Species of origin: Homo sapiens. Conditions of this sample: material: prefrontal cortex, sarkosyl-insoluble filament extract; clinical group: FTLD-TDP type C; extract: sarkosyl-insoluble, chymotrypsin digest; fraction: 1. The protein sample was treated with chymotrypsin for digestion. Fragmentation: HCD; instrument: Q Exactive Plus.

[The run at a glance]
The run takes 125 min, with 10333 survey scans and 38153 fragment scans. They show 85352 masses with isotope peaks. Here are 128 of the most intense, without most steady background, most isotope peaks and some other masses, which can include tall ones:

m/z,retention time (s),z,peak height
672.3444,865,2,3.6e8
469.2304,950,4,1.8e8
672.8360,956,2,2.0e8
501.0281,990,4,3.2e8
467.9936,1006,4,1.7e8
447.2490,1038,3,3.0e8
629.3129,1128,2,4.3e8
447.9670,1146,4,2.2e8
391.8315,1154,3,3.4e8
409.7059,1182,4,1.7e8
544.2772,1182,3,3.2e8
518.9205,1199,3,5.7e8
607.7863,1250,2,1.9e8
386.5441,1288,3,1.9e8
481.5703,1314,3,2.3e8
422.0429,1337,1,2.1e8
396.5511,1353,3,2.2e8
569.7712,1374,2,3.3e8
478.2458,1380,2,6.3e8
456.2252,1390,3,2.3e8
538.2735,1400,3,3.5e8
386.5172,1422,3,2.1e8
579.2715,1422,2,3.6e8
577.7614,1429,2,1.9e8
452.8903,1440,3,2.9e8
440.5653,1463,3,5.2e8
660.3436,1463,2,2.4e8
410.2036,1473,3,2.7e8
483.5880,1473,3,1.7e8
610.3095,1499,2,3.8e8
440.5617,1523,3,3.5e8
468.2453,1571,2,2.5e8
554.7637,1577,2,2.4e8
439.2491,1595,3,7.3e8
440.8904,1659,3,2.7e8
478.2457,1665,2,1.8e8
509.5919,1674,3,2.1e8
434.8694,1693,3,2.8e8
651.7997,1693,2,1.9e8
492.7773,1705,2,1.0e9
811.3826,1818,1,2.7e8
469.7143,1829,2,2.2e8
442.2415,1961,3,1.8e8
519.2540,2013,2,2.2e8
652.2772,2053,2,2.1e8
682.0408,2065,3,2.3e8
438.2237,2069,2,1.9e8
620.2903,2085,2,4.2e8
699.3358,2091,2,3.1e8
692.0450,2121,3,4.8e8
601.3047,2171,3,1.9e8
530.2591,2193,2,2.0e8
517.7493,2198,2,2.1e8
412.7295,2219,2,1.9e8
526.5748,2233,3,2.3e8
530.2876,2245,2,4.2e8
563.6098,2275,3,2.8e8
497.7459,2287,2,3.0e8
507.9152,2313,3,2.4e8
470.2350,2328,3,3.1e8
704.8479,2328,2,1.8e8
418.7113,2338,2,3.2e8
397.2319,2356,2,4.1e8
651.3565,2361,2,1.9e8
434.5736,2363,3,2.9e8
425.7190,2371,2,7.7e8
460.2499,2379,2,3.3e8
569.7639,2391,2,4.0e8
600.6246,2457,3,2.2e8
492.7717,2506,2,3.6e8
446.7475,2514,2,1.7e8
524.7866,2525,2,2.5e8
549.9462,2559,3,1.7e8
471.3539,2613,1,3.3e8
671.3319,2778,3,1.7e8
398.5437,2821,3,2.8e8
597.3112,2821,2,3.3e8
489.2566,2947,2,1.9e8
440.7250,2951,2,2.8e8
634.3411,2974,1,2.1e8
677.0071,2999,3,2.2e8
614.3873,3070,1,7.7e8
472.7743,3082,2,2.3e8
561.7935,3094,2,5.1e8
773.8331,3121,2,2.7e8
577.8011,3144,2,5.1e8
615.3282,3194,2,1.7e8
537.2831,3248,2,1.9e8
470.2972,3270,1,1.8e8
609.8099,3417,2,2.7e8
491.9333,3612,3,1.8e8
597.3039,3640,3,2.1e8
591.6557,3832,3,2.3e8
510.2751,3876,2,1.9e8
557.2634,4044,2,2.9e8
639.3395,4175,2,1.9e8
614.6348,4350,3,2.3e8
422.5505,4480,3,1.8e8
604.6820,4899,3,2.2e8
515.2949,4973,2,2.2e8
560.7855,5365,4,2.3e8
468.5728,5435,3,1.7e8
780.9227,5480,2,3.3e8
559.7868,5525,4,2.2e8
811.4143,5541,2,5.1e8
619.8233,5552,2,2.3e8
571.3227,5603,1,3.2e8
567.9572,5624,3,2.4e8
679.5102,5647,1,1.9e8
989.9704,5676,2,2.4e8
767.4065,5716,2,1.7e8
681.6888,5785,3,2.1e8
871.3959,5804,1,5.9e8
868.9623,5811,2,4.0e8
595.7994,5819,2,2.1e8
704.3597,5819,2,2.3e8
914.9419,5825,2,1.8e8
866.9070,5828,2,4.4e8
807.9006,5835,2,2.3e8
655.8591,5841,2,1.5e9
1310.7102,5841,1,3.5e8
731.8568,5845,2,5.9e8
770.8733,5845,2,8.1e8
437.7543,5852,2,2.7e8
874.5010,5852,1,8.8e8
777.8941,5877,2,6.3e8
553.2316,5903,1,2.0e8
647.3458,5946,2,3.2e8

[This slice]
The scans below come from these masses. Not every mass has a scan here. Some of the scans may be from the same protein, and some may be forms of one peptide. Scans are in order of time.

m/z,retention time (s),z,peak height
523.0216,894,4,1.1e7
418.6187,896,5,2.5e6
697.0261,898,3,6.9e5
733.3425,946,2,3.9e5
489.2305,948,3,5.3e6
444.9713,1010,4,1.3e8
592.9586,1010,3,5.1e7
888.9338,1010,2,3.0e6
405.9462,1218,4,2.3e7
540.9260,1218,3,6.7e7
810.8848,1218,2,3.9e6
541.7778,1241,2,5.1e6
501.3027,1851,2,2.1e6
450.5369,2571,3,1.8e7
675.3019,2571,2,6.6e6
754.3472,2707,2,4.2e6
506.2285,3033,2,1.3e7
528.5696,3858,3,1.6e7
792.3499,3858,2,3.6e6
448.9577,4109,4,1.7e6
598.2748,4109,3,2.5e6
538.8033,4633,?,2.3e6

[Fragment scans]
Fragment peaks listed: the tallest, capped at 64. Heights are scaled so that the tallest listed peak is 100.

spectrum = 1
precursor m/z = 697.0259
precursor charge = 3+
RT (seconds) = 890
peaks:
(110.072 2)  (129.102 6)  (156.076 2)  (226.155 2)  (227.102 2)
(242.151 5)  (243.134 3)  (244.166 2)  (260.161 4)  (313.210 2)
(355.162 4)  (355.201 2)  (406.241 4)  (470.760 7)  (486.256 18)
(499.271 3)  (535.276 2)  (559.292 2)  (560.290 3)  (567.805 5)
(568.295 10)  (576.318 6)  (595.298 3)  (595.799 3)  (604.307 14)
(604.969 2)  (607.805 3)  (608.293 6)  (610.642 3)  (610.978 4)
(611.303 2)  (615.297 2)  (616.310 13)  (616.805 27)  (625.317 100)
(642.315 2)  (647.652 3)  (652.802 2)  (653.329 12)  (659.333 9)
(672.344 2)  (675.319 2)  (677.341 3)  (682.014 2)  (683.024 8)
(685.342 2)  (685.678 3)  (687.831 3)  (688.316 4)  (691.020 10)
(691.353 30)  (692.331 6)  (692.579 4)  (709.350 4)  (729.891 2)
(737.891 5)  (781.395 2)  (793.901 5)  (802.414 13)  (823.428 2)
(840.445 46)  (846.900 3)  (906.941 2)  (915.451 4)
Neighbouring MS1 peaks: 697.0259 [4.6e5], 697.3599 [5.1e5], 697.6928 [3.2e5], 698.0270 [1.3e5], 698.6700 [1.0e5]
Peak assignments:
y2 +QL	260.16
y4 +PE	486.26
y5 +E	615.30
y7 +PK	840.45
b2 +RR	313.21
b6^2+	406.24
b7^2+ +E	470.76
b8^2+ +G	499.27
b9^2+ +H	567.81
b10^2+ +D	625.32
b12^2+ +PK	737.89
b13^2+ +E	802.41
b15^2+ +PE	915.45
y2-H2O	242.15
y2-NH3	243.13
y7-NH3	823.43
b3-H2O^2+	226.16
b9-NH3^2+	559.29
b10-H2O^2+	616.31
b10-NH3^2+	616.81
b13-NH3^2+	793.90
b15-NH3^2+	906.94
precursor-H2O^3+	691.02
precursor-NH3^3+	691.35
int(EP)	227.10
int(PEQ)	355.16
int(PKEPEQ)	709.35
immonium H	110.07
Sequence: RRRRGEEGHDPKEPEQL (0.99)

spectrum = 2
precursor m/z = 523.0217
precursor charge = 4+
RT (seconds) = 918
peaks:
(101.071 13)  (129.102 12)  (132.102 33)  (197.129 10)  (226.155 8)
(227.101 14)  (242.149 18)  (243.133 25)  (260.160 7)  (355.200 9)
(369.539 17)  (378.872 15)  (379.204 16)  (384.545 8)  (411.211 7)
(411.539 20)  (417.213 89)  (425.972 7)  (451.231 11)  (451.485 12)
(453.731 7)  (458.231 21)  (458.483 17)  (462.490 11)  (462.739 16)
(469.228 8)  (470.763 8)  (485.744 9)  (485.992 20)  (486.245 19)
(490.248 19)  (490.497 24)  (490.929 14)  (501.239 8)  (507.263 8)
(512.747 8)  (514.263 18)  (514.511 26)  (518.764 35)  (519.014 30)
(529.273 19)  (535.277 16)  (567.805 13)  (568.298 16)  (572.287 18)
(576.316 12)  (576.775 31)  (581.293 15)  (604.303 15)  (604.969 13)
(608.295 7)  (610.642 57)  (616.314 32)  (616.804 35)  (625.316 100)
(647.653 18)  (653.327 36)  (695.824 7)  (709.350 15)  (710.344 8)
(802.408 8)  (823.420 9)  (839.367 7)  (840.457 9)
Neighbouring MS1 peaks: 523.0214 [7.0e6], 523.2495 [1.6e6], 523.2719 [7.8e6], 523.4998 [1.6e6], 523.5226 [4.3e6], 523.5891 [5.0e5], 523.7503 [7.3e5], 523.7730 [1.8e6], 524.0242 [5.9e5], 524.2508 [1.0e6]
The same neutral mass as scan 1, at another charge and at about the same time. Recurring here: scan 1's b7^2+, b9^2+, b10^2+, b13^2+ and y2.
Peak assignments:
y1 +L	132.10
y2 +Q	260.16
b7^2+	470.76
b9^2+ +GH	567.81
b9^3+	378.87
b10^2+ +D	625.32
b10^3+	417.21
b13^2+ +PKE	802.41
b13^3+	535.28
b15^3+ +PE	610.64
b16^3+ +Q	653.33
y2-H2O	242.15
y2-NH3	243.13
y4-NH3	469.23
y7-NH3	823.42
b3-H2O^2+	226.16
b10-H2O^2+	616.31
b10-NH3^2+	616.80
precursor-NH3^4+	518.76
int(EP)	227.10
int(PKE)	355.20
int(PKEPE)	581.29
int(PKEPEQ)	709.35
immonium Q	101.07
b9^3+ isotope	379.20
precursor-NH3^4+ isotope	519.01
Sequence: RRRRGEEGHDPKEPEQL (0.90)

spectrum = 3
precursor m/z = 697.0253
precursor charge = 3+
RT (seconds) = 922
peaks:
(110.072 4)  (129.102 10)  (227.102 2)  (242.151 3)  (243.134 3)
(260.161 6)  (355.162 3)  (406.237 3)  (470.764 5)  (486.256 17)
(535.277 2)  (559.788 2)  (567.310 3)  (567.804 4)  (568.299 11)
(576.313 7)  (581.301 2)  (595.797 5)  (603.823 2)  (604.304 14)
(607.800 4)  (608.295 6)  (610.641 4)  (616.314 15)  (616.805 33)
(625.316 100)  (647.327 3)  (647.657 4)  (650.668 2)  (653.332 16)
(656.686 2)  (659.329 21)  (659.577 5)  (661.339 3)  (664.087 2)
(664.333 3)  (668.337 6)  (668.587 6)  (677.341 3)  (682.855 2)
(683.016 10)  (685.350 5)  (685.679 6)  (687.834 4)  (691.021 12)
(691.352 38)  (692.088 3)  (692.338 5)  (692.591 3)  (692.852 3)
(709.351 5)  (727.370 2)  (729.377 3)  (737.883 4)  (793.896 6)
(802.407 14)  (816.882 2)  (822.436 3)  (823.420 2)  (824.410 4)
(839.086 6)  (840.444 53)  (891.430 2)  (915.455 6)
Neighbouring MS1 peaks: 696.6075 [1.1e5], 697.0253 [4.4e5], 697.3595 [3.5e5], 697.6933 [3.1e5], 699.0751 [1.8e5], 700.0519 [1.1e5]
The same precursor as scan 1. The peaks in common include scan 1's b9^2+, b10^2+, b12^2+, b13^2+, b15^2+, y2, y4 and y7.
Peak assignments:
y2 +QL	260.16
y4 +PE	486.26
y7 +PKE	840.44
b6^2+	406.24
b7^2+ +E	470.76
b9^2+ +GH	567.80
b10^2+ +D	625.32
b12^2+ +PK	737.88
b13^2+ +E	802.41
b15^2+ +PE	915.46
y2-H2O	242.15
y2-NH3	243.13
y7-H2O	822.44
y7-NH3	823.42
b10-H2O^2+	616.31
b10-NH3^2+	616.81
b12-NH3^2+	729.38
b13-NH3^2+	793.90
precursor-H2O^3+	691.02
precursor-NH3^3+	691.35
int(EP)	227.10
int(PEQ)	355.16
int(PKEPEQ)	709.35
immonium H	110.07
Sequence: RRRRGEEGHDPKEPEQL (0.90)

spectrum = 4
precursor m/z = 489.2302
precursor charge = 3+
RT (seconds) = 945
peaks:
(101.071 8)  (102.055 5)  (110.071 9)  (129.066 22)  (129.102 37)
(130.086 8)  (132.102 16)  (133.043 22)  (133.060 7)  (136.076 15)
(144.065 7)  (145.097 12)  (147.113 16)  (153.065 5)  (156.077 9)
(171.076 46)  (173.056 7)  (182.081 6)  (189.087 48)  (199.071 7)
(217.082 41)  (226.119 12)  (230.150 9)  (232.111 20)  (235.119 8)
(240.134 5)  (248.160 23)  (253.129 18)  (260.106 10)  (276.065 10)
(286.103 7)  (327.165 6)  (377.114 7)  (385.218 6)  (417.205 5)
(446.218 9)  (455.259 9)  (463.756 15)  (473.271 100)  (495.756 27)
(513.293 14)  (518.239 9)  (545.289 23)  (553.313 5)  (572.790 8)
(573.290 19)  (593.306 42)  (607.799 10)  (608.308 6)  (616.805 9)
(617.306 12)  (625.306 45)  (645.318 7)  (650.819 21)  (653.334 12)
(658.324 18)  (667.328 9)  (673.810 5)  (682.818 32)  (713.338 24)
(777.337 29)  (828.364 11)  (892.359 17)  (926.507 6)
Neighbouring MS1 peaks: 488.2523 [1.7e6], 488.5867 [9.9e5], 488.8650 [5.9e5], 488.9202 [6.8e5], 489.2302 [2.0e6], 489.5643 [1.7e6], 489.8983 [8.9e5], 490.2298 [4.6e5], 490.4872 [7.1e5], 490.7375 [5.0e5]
Peak assignments:
y1 +K	147.11
y2 +T	248.16
y4 +PQ	473.27
y7^2+ +M[Oxidation]RD	446.22
y8^2+ +V	495.76
y9^2+ +V	545.29
y10^2+ +C[Carbamidomethyl]	625.31
y10^3+	417.21
y11^2+ +D	682.82
b2 +TD	217.08
b3 +C[Carbamidomethyl]	377.11
y1-H2O	129.10
y1-NH3	130.09
y2-H2O	230.15
y4-H2O	455.26
y8-CH4SO	926.51
y8-CH4SO^2+	463.76
y9-CH4SO^2+	513.29
y10-CH4SO^2+	593.31
y11-CH4SO^2+	650.82
y11-H2O^2+	673.81
b2-H2O	199.07
a2	189.09
int(PQT)	327.17
int(VM[Oxidation]RD)	518.24
immonium Q	101.07
immonium C(cam)	133.04
Sequence: TDC[Carbamidomethyl]VVM[Oxidation]RDPQTK (0.99)

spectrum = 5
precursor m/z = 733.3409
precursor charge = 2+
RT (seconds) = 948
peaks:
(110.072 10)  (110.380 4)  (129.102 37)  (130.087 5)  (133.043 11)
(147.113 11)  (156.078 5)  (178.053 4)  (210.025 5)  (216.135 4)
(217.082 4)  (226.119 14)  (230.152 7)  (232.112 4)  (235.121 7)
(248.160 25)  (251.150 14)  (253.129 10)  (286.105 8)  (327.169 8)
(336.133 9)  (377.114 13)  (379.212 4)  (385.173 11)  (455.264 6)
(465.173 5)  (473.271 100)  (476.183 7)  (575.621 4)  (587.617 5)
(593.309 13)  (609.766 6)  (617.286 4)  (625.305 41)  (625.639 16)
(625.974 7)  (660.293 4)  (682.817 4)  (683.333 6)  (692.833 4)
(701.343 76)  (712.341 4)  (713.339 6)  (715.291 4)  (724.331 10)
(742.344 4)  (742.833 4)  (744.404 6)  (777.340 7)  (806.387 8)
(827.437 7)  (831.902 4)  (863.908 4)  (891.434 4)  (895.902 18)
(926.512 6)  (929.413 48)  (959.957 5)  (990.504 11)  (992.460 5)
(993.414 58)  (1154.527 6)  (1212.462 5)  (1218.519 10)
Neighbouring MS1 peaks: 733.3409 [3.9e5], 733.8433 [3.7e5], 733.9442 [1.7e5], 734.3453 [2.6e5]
The same neutral mass as scan 4, in a different charge state and at about the same time. Shared peaks include that scan's b2, b3, y1, y2, y4, y10^2+ and y11^2+.
Peak assignments:
y1 +K	147.11
y2 +T	248.16
y4 +PQ	473.27
y6 +RD	744.40
y7 +M[Oxidation]	891.43
y8 +V	990.50
y10^2+ +C[Carbamidomethyl]V	625.31
y11^2+ +D	682.82
b2 +TD	217.08
b3 +C[Carbamidomethyl]	377.11
b4 +V	476.18
b8	993.41
b10 +PQ	1218.52
b10^2+	609.77
b11^2+ +T	660.29
y1-H2O	129.10
y1-NH3	130.09
y2-H2O	230.15
y4-H2O	455.26
y7-CH4SO	827.44
y8-CH4SO	926.51
y10-CH4SO^2+	593.31
b8-CH4SO	929.41
b10-CH4SO	1154.53
precursor-CH4SO^2+	701.34
precursor-H2O^2+	724.33
int(PQ)	226.12
int(PQT)	327.17
immonium C(cam)	133.04
Sequence: TDC[Carbamidomethyl]VVM[Oxidation]RDPQTK (0.99)

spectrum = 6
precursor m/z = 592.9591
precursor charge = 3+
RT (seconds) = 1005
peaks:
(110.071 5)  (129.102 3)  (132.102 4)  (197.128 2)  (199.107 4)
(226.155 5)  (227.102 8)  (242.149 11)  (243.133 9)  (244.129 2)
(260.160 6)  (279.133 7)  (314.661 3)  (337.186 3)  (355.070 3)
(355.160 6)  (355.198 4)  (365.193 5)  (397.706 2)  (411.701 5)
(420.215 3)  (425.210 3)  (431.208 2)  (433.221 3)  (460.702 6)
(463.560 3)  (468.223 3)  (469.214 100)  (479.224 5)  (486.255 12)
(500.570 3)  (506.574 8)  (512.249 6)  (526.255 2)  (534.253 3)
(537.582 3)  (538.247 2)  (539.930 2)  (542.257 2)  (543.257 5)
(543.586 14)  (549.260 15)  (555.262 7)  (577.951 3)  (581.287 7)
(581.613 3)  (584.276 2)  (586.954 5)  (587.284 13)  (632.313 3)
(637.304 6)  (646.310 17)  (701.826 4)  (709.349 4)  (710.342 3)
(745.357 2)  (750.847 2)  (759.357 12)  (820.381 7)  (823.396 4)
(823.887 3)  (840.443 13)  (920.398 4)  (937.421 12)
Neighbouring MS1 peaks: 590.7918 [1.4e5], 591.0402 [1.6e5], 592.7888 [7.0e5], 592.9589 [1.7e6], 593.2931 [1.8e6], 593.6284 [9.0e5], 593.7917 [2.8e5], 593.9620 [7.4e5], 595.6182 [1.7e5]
Against scan 3, this peptide measures about 312.20 Da lighter. Recurring here: that scan's y2, y4 and y7. Moved by the same mass, divided by the ion's charge: that scan's b7^2+ to 314.66 (b5^2+ here), b9^2+ to 411.70 (b7^2+ here), b10^2+ to 469.21 (b8^2+ here), b13^2+ to 646.31 (b11^2+ here), b15^2+ to 759.36 (b13^2+ here).
Peak assignments:
y1 +L	132.10
y2 +Q	260.16
y4 +PE	486.26
y7 +PKE	840.44
b5^2+	314.66
b7^2+ +GH	411.70
b8 +D	937.42
b8^2+	469.21
b11^2+ +PKE	646.31
b13^2+ +PE	759.36
y2-H2O	242.15
y2-NH3	243.13
b8-NH3	920.40
b8-NH3^2+	460.70
b11-H2O^2+	637.30
b13-NH3^2+	750.85
precursor-H2O^3+	586.95
precursor-NH3^3+	587.28
int(EP-CO)	199.11
int(PK)	226.16
int(EP)	227.10
int(PKE-H2O)	337.19
int(PEQ)	355.16
int(PKE)	355.20
int(PKEPEQ)	709.35
immonium H	110.07
Sequence: RRGEEGHDPKEPEQL (0.90)

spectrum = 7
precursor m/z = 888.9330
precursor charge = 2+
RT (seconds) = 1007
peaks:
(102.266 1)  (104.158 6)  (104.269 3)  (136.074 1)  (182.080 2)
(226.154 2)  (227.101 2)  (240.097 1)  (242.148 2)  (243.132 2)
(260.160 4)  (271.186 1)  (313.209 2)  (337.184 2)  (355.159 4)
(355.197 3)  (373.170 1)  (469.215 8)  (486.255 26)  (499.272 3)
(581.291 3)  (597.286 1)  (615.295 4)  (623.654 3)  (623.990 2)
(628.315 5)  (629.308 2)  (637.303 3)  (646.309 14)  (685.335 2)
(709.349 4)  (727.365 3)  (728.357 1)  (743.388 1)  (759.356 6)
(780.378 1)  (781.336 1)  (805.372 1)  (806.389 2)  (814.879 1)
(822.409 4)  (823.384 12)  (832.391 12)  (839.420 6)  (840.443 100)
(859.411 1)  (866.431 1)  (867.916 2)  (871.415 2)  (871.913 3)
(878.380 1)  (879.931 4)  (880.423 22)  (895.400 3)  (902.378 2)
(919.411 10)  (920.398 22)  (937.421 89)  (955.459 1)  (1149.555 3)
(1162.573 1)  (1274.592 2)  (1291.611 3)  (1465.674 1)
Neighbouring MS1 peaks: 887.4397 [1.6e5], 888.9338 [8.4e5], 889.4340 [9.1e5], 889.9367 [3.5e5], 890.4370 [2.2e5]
Same neutral mass as scan 6, at another charge and at about the same time. Shared peaks include that scan's b8, b8^2+, b11^2+, b13^2+, y2, y4 and y7.
Peak assignments:
y2 +QL	260.16
y4 +PE	486.26
y5 +E	615.30
y6 +K	743.39
y7 +P	840.44
y10 +GHD	1149.56
b2 +RR	313.21
b4 +GE	499.27
b5 +E	628.32
b6 +G	685.34
b8 +HD	937.42
b8^2+	469.22
b10 +PK	1162.57
b11 +E	1291.61
b11^2+	646.31
b13^2+ +PE	759.36
b14^2+ +Q	823.38
y2-H2O	242.15
y2-NH3	243.13
y5-H2O	597.29
b7-NH3	805.37
b8-H2O	919.41
b8-NH3	920.40
b11-NH3	1274.59
b11-H2O^2+	637.30
b14-NH3^2+	814.88
precursor-H2O^2+	879.93
precursor-NH3^2+	880.42
int(PK)	226.15
int(EP)	227.10
int(PKE-H2O)	337.18
int(PEQ)	355.16
int(PKE)	355.20
int(PKEPE)	581.29
int(PKEPEQ)	709.35
Sequence: RRGEEGHDPKEPEQL (0.99)

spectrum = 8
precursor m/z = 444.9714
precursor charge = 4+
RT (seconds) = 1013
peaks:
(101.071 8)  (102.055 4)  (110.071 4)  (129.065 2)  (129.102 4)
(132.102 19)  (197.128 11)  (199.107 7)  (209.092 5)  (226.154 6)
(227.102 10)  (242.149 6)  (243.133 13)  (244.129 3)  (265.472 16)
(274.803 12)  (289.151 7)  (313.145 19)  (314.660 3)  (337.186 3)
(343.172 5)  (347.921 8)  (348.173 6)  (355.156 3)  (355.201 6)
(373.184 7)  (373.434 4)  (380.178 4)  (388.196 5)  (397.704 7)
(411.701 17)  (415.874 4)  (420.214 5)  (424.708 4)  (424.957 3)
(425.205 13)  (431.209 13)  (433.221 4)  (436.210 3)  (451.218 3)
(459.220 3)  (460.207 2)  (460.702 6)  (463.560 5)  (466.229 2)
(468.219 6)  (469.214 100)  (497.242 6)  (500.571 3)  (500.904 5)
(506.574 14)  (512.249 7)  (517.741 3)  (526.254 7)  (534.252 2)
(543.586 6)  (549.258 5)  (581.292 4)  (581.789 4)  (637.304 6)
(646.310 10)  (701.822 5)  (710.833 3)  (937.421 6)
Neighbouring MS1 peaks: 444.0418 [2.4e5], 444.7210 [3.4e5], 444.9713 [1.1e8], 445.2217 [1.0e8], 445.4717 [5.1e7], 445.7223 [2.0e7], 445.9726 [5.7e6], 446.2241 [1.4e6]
Same neutral mass as scan 6, in a different charge state and at about the same time. Shared peaks include that scan's b5^2+, b7^2+, b8, b8^2+, b11^2+ and y1.
Peak assignments:
y1 +L	132.10
b5^2+	314.66
b6^2+ +G	343.17
b7^2+ +H	411.70
b7^3+	274.80
b8 +D	937.42
b8^2+	469.21
b8^3+	313.15
b9^2+ +P	517.74
b10^2+ +K	581.79
b10^3+	388.20
b11^2+ +E	646.31
b11^3+	431.21
b12^3+ +P	463.56
b13^3+ +E	506.57
b14^3+ +Q	549.26
y2-H2O	242.15
y2-NH3	243.13
b8-H2O^2+	460.21
b8-NH3^2+	460.70
b11-H2O^2+	637.30
int(EP-CO)	199.11
int(EP-H2O)	209.09
int(PK)	226.15
int(EP)	227.10
int(PKEPE)	581.29
immonium Q	101.07
immonium E	102.06
immonium H	110.07
Sequence: RRGEEGHDPKEPEQL (0.99)

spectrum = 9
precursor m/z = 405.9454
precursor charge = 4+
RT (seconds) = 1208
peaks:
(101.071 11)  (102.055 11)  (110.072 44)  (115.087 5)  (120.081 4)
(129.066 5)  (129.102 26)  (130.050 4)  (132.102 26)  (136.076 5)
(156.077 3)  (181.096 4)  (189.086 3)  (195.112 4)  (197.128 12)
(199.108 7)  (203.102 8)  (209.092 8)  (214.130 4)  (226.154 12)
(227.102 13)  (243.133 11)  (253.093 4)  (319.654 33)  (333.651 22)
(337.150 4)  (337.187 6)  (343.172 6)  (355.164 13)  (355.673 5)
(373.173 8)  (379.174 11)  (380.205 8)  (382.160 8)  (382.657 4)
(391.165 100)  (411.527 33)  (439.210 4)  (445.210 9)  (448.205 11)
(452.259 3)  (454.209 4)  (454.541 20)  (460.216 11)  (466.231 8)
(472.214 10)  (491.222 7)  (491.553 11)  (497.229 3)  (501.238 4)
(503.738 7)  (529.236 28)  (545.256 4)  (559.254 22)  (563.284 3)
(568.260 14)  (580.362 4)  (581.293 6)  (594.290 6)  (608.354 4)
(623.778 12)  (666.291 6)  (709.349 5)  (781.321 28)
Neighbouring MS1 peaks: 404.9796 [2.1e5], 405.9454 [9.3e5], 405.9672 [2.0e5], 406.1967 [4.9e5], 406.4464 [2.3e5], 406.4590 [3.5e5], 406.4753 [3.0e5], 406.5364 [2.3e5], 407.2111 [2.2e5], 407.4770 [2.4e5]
Compared with scan 7, the neutral mass is about 156.10 Da lighter. Shifted by that mass, divided by the ion's charge: that scan's b4 to 343.17 (b3 here), b5 to 472.21 (b4 here), b6 to 529.24 (b5 here), b8 to 781.32 (b7 here), b8^2+ to 391.17 (b7^2+ here).
Peak assignments:
y1 +L	132.10
b2 +RG	214.13
b3 +E	343.17
b4 +E	472.21
b5 +G	529.24
b6 +H	666.29
b6^2+	333.65
b7 +D	781.32
b7^2+	391.17
b9^2+ +PK	503.74
b10^2+ +E	568.26
b10^3+	379.17
b11^3+ +P	411.53
b12^3+ +E	454.54
b13^3+ +Q	497.23
y2-NH3	243.13
b4-H2O	454.21
b7-H2O^2+	382.16
b10-H2O^2+	559.25
a5	501.24
int(EP-CO)	199.11
int(EP-H2O)	209.09
int(PK)	226.15
int(EP)	227.10
int(HD)	253.09
int(PKEPE)	581.29
int(PKEPEQ)	709.35
immonium Q	101.07
immonium E	102.06
immonium H	110.07
Sequence: RGEEGHDPKEPEQL (0.99)

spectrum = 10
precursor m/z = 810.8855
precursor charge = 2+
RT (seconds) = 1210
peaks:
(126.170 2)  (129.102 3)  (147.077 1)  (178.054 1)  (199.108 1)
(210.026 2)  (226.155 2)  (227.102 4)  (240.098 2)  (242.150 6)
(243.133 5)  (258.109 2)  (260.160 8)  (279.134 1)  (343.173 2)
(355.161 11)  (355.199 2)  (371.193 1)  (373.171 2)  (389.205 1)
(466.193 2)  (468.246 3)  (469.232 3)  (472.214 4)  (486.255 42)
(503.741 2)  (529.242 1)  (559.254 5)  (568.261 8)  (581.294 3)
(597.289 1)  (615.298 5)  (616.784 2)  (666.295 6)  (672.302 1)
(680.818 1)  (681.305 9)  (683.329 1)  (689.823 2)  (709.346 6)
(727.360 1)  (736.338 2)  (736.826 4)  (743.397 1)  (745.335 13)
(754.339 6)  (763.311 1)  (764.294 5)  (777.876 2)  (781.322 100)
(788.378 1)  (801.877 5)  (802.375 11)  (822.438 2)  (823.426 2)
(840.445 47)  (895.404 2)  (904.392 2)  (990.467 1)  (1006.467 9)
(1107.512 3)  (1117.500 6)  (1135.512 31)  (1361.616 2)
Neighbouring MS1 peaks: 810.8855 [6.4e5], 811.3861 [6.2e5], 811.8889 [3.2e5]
Same neutral mass as scan 9, in a different charge state and at about the same time. The peaks in common include scan 9's b3, b4, b5, b6, b7, b9^2+ and b10^2+.
Peak assignments:
y2 +QL	260.16
y3 +E	389.21
y4 +P	486.26
y5 +E	615.30
y6 +K	743.40
y7 +P	840.45
b3 +RGE	343.17
b4 +E	472.21
b5 +G	529.24
b6 +H	666.30
b7 +D	781.32
b9 +PK	1006.47
b9^2+	503.74
b10 +E	1135.51
b10^2+	568.26
b11^2+ +P	616.78
b12 +E	1361.62
b12^2+	681.31
b13^2+ +Q	745.34
y2-H2O	242.15
y2-NH3	243.13
y3-H2O	371.19
y4-H2O	468.25
y4-NH3	469.23
y5-H2O	597.29
y7-H2O	822.44
y7-NH3	823.43
b7-H2O	763.31
b7-NH3	764.29
b10-H2O	1117.50
b10-H2O^2+	559.25
b12-H2O^2+	672.30
b13-H2O^2+	736.34
b13-NH3^2+	736.83
a10	1107.51
precursor-H2O^2+	801.88
precursor-NH3^2+	802.38
int(EP-CO)	199.11
int(PK)	226.16
int(EP)	227.10
int(EQ-H2O)	240.10
int(EQ)	258.11
int(PEQ)	355.16
int(PKE)	355.20
int(PKEPE)	581.29
int(PKEPEQ)	709.35
Sequence: RGEEGHDPKEPEQL (0.99)

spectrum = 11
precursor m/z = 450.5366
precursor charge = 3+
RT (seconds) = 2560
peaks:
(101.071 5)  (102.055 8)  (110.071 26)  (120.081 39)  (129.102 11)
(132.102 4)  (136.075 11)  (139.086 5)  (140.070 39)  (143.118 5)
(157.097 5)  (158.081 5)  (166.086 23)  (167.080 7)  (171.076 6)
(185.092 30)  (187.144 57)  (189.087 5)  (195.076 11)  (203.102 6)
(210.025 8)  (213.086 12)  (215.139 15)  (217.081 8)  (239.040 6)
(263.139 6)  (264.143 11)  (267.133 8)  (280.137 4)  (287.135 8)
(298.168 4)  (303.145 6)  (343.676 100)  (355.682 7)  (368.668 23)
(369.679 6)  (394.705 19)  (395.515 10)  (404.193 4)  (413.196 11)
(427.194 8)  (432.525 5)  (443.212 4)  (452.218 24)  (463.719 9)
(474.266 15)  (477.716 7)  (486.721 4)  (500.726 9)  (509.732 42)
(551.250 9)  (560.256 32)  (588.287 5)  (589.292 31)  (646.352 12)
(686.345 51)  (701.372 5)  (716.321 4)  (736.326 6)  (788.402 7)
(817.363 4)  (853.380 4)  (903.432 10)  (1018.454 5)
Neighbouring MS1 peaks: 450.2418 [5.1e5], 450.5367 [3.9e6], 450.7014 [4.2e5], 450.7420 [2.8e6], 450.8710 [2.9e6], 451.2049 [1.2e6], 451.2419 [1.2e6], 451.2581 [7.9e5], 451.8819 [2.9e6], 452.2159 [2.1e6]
Peak assignments:
y1 +F	166.09
y2 +H	303.15
y4 +RE	588.29
y5 +L	701.37
y6 +S	788.40
y6^2+	394.71
y7 +D	903.43
y7^2+	452.22
y8 +D	1018.45
y8^2+	509.73
y9^2+ +T	560.26
y7-H2O^2+	443.21
y8-H2O^2+	500.73
y9-H2O^2+	551.25
b2-H2O	213.09
a1	102.06
a2	203.10
immonium H	110.07
immonium F	120.08
Sequence: ETTDDSLREHF (0.99)

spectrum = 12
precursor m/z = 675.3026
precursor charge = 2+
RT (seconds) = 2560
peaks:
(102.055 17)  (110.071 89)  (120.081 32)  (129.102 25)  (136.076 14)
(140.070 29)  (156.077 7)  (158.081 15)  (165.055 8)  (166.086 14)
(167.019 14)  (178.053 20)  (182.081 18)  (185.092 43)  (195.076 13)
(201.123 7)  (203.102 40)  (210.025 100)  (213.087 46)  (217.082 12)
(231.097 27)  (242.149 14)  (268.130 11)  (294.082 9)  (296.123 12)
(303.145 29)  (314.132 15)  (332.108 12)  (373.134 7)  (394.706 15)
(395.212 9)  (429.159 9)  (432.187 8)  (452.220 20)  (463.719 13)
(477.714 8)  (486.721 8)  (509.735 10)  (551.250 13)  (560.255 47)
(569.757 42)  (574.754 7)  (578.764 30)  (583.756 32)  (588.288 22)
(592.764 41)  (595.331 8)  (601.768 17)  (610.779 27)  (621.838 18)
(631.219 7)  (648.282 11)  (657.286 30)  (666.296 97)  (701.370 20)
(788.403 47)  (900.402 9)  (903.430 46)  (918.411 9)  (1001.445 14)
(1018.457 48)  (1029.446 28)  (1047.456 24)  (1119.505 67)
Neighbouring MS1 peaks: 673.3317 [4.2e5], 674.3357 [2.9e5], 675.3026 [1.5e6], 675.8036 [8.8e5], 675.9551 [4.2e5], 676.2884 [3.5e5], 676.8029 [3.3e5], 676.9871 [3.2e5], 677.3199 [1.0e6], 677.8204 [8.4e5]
The same neutral mass as scan 11, at another charge and at about the same time. Recurring here: that scan's y5, y6, y6^2+, y7, y7^2+, y8, y8^2+ and y9^2+.
Peak assignments:
y1 +F	166.09
y2 +H	303.15
y3 +E	432.19
y4 +R	588.29
y5 +L	701.37
y6 +S	788.40
y6^2+	394.71
y7 +D	903.43
y7^2+	452.22
y8 +D	1018.46
y8^2+	509.74
y9 +T	1119.51
y9^2+	560.26
y10^2+ +T	610.78
b2 +ET	231.10
b8	918.41
b9 +E	1047.46
b10^2+ +H	592.76
y9-H2O^2+	551.25
b2-H2O	213.09
b3-H2O	314.13
b4-H2O	429.16
b6-H2O	631.22
b8-H2O	900.40
b9-H2O	1029.45
b10-H2O^2+	583.76
a1	102.06
a2	203.10
precursor-H2O^2+	666.30
int(SL)	201.12
int(TD)	217.08
int(TDD)	332.11
immonium H	110.07
immonium F	120.08
Sequence: ETTDDSLREHF (0.99)

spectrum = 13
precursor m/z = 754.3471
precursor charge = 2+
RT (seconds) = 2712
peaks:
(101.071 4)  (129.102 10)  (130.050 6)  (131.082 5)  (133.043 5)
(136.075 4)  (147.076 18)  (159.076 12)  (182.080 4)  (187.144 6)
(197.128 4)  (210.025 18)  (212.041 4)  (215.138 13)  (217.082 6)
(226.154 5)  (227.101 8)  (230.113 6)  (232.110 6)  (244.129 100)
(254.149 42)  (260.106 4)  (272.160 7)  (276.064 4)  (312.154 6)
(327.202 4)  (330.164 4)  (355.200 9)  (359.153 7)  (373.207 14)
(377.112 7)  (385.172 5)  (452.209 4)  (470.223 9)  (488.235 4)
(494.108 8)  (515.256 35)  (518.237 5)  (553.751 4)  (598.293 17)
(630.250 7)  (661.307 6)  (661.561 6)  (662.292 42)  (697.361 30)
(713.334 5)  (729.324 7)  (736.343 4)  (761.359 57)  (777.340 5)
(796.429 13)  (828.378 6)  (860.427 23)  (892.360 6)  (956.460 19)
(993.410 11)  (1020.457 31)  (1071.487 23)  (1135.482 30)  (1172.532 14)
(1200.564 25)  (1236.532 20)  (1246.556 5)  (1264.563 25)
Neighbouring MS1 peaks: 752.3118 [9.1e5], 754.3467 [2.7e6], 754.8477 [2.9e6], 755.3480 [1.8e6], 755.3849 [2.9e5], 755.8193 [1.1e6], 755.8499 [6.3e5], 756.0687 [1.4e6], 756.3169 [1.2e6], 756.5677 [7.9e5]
Peak assignments:
y1 +Q	147.08
y2 +P	244.13
y3 +D	359.15
y4 +R	515.26
y5 +M[Oxidation]	662.29
y6 +V	761.36
y7 +V	860.43
y8 +C[Carbamidomethyl]	1020.46
y9 +D	1135.48
y10 +T	1236.53
b2 +GT	159.08
b3 +L	272.16
b4 +T	373.21
b5 +D	488.24
b11	1264.56
y1-NH3	130.05
y2-NH3	227.10
y5-CH4SO	598.29
y6-CH4SO	697.36
y7-CH4SO	796.43
y8-CH4SO	956.46
y9-CH4SO	1071.49
y10-CH4SO	1172.53
b3-H2O	254.15
b4-H2O	355.20
b5-H2O	470.22
b6-H2O	630.25
b7-H2O	729.32
b11-CH4SO	1200.56
b11-H2O	1246.56
a2	131.08
int(TL-CO)	187.14
int(TL-H2O)	197.13
int(TL)	215.14
int(TD)	217.08
int(C[Carbamidomethyl]V-CO)	232.11
int(C[Carbamidomethyl]V)	260.11
int(DC[Carbamidomethyl])	276.06
int(LTD-H2O)	312.15
int(LTD)	330.16
int(TDC[Carbamidomethyl])	377.11
int(VM[Oxidation]RD)	518.24
immonium Q	101.07
immonium C(cam)	133.04
Sequence: GTLTDC[Carbamidomethyl]VVM[Oxidation]RDPQ (0.99)

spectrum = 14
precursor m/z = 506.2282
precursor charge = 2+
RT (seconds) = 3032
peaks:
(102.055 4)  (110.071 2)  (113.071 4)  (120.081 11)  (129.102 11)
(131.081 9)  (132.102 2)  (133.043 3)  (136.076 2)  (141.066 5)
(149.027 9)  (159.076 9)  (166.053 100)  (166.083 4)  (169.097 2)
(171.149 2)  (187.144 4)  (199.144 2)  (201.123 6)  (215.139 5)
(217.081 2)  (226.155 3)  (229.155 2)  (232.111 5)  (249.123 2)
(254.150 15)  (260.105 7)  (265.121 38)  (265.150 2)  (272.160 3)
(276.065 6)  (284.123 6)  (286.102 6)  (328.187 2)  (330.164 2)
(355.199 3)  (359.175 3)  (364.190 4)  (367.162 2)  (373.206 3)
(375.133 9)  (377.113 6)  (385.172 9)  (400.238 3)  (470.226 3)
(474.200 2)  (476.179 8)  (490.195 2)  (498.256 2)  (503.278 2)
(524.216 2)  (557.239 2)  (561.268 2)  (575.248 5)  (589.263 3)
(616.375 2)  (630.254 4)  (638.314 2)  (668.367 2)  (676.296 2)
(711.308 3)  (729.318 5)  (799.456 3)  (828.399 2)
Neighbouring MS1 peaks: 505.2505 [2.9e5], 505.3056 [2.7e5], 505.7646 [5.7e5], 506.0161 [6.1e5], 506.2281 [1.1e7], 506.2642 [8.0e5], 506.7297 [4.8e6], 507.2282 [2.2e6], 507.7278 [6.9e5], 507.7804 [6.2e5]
Against scan 13, this peptide measures about 496.24 Da lighter. The peaks in common include scan 13's b2, b3 and b4. Moved by the same mass: that scan's y5 to 166.05 (y1 here), y6 to 265.12 (y2 here), y7 to 364.19 (y3 here), y8 to 524.22 (y4 here).
Peak assignments:
y1 +M[Oxidation]	166.05
y2 +V	265.12
y3 +V	364.19
y4 +C[Carbamidomethyl]	524.22
b2 +GT	159.08
b3 +L	272.16
b4 +T	373.21
y1-CH4SO	102.06
y2-CH4SO	201.12
y5-CH4SO	575.25
y6-CH4SO	676.30
b2-H2O	141.07
b3-H2O	254.15
b4-H2O	355.20
b5-H2O	470.23
b6-H2O	630.25
b7-H2O	729.32
b8-H2O	828.40
a2	131.08
int(VV-CO)	171.15
int(TL-CO)	187.14
int(VV)	199.14
int(TL)	215.14
int(TD)	217.08
int(C[Carbamidomethyl]V-CO)	232.11
int(C[Carbamidomethyl]V)	260.11
int(DC[Carbamidomethyl])	276.07
int(LTD)	330.16
int(C[Carbamidomethyl]VV)	359.18
int(DC[Carbamidomethyl]V)	375.13
int(TDC[Carbamidomethyl])	377.11
int(DC[Carbamidomethyl]VV)	474.20
int(TDC[Carbamidomethyl]V)	476.18
int(LTDC[Carbamidomethyl])	490.20
immonium C(cam)	133.04
Sequence: GTLTDC[Carbamidomethyl]VVM[Oxidation] (0.99)

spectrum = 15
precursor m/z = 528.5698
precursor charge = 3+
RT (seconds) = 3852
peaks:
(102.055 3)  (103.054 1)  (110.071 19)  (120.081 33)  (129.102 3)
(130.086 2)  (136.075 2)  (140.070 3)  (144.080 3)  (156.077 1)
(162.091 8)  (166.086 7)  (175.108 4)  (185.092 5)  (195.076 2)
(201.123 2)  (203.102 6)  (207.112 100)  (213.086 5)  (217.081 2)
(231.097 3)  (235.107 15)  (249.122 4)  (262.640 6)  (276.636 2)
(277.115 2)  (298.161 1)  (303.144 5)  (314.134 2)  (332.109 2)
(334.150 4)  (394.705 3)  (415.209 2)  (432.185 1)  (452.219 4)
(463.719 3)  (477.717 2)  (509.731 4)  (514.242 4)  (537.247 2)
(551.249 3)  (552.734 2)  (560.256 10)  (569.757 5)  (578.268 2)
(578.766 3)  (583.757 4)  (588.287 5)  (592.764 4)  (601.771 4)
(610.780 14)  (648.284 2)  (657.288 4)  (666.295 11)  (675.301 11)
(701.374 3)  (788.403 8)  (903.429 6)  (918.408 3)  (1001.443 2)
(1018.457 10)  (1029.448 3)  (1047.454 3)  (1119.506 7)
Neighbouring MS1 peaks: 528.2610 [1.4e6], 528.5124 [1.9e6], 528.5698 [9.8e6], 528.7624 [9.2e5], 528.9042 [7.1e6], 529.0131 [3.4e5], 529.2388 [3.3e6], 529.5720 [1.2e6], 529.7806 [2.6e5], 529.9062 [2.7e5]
Relative to scan 12, the neutral mass is about 234.10 Da heavier. The peaks in common include that scan's y6^2+, y7, y7^2+, y8, y8^2+, y9, y9^2+ and y10^2+.
Peak assignments:
y1 +F	166.09
y2 +H	303.14
y3 +E	432.19
y4 +R	588.29
y5 +L	701.37
y6 +S	788.40
y6^2+	394.71
y7 +D	903.43
y7^2+	452.22
y8 +D	1018.46
y8^2+	509.73
y9 +T	1119.51
y9^2+	560.26
y10^2+ +T	610.78
y11^2+ +E	675.30
b2 +SF	235.11
y9-H2O^2+	551.25
y10-H2O^2+	601.77
y11-H2O^2+	666.30
a2	207.11
int(TT-CO)	175.11
int(TT-H2O)	185.09
int(SL)	201.12
int(TT)	203.10
int(ET-H2O)	213.09
int(TD)	217.08
int(ET)	231.10
int(FE-CO)	249.12
int(FE)	277.12
int(TDD)	332.11
immonium E	102.06
immonium H	110.07
immonium F	120.08
Sequence: SFETTDDSLREHF (0.99)

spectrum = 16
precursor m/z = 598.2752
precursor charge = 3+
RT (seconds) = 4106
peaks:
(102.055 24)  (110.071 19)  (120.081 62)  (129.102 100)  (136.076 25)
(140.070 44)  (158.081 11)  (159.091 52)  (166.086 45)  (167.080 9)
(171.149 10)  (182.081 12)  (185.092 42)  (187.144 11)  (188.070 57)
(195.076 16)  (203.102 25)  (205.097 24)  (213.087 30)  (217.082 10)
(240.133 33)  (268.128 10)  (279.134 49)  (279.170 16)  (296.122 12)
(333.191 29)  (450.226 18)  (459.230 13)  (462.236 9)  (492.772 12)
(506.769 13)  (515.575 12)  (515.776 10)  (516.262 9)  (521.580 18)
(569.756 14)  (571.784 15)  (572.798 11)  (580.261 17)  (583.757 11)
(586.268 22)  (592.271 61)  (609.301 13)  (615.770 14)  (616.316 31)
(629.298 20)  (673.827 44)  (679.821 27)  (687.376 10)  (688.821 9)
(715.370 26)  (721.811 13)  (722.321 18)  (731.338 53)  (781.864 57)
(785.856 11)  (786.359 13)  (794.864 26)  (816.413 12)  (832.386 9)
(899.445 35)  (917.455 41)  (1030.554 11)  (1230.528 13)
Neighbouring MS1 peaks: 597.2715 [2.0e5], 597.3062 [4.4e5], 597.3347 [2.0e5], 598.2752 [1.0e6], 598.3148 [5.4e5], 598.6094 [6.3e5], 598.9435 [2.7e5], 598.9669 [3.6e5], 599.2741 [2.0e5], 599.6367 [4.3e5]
Compared with scan 12, this peptide measures about 443.21 Da heavier. Shifted by that mass, divided by the ion's charge: scan 12's y1 to 609.30 (y4 here), y6^2+ to 616.32 (y9^2+ here), y7^2+ to 673.83 (y10^2+ here), y8^2+ to 731.34 (y11^2+ here), y9^2+ to 781.86 (y12^2+ here).
Peak assignments:
y1 +W	205.10
y2 +K	333.19
y3 +E	462.24
y4 +F	609.30
y7^2+ +REH	516.26
y8^2+ +L	572.80
y9^2+ +S	616.32
y10^2+ +D	673.83
y11^2+ +D	731.34
y12^2+ +T	781.86
y12^3+	521.58
y13^2+ +T	832.39
b13^2+	794.86
b2-H2O	213.09
b10-H2O^2+	583.76
b12-H2O^2+	721.81
b13-H2O^2+	785.86
b13-NH3^2+	786.36
a1	102.06
a2	203.10
precursor-H2O^3+	592.27
int(TD)	217.08
immonium H	110.07
immonium F	120.08
immonium W	159.09
Sequence: ETTDDSLREHFEKW (0.99)

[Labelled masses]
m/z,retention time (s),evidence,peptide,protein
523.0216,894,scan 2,RRRRGEEGHDPKEPEQL,HNRNPA3
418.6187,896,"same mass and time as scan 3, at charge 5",RRRRGEEGHDPKEPEQL,HNRNPA3
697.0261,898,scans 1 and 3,RRRRGEEGHDPKEPEQL,HNRNPA3
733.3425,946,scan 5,TDC[Carbamidomethyl]VVM[Oxidation]RDPQTK,HNRNPA3
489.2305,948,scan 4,TDC[Carbamidomethyl]VVM[Oxidation]RDPQTK,HNRNPA3
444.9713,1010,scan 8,RRGEEGHDPKEPEQL,HNRNPA3
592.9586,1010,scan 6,RRGEEGHDPKEPEQL,HNRNPA3
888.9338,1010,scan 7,RRGEEGHDPKEPEQL,HNRNPA3
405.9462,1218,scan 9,RGEEGHDPKEPEQL,HNRNPA3
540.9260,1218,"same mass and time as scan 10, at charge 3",RGEEGHDPKEPEQL,HNRNPA3
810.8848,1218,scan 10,RGEEGHDPKEPEQL,HNRNPA3
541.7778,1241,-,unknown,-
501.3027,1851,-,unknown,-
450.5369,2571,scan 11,ETTDDSLREHF,HNRNPA3
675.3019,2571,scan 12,ETTDDSLREHF,HNRNPA3
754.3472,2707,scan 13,GTLTDC[Carbamidomethyl]VVM[Oxidation]RDPQ,HNRNPA3
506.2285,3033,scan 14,GTLTDC[Carbamidomethyl]VVM[Oxidation],HNRNPA3 (or a close relative)
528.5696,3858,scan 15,SFETTDDSLREHF,HNRNPA3
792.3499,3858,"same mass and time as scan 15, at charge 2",SFETTDDSLREHF,HNRNPA3
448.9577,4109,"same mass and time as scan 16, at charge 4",ETTDDSLREHFEKW,HNRNPA3
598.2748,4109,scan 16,ETTDDSLREHFEKW,HNRNPA3
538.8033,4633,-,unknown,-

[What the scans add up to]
- Scans 1, 2, 3, 4, 5, 6, 7, 8, 9, 10, 11, 12, 13, 14, 15 and 16: 9 peptides of Heterogeneous nuclear ribonucleoprotein A3 (HNRNPA3, P51991). These scans cover residues 18-34 and 43-73 of its 378 residues. 1 of the peptides could also come from a close relative.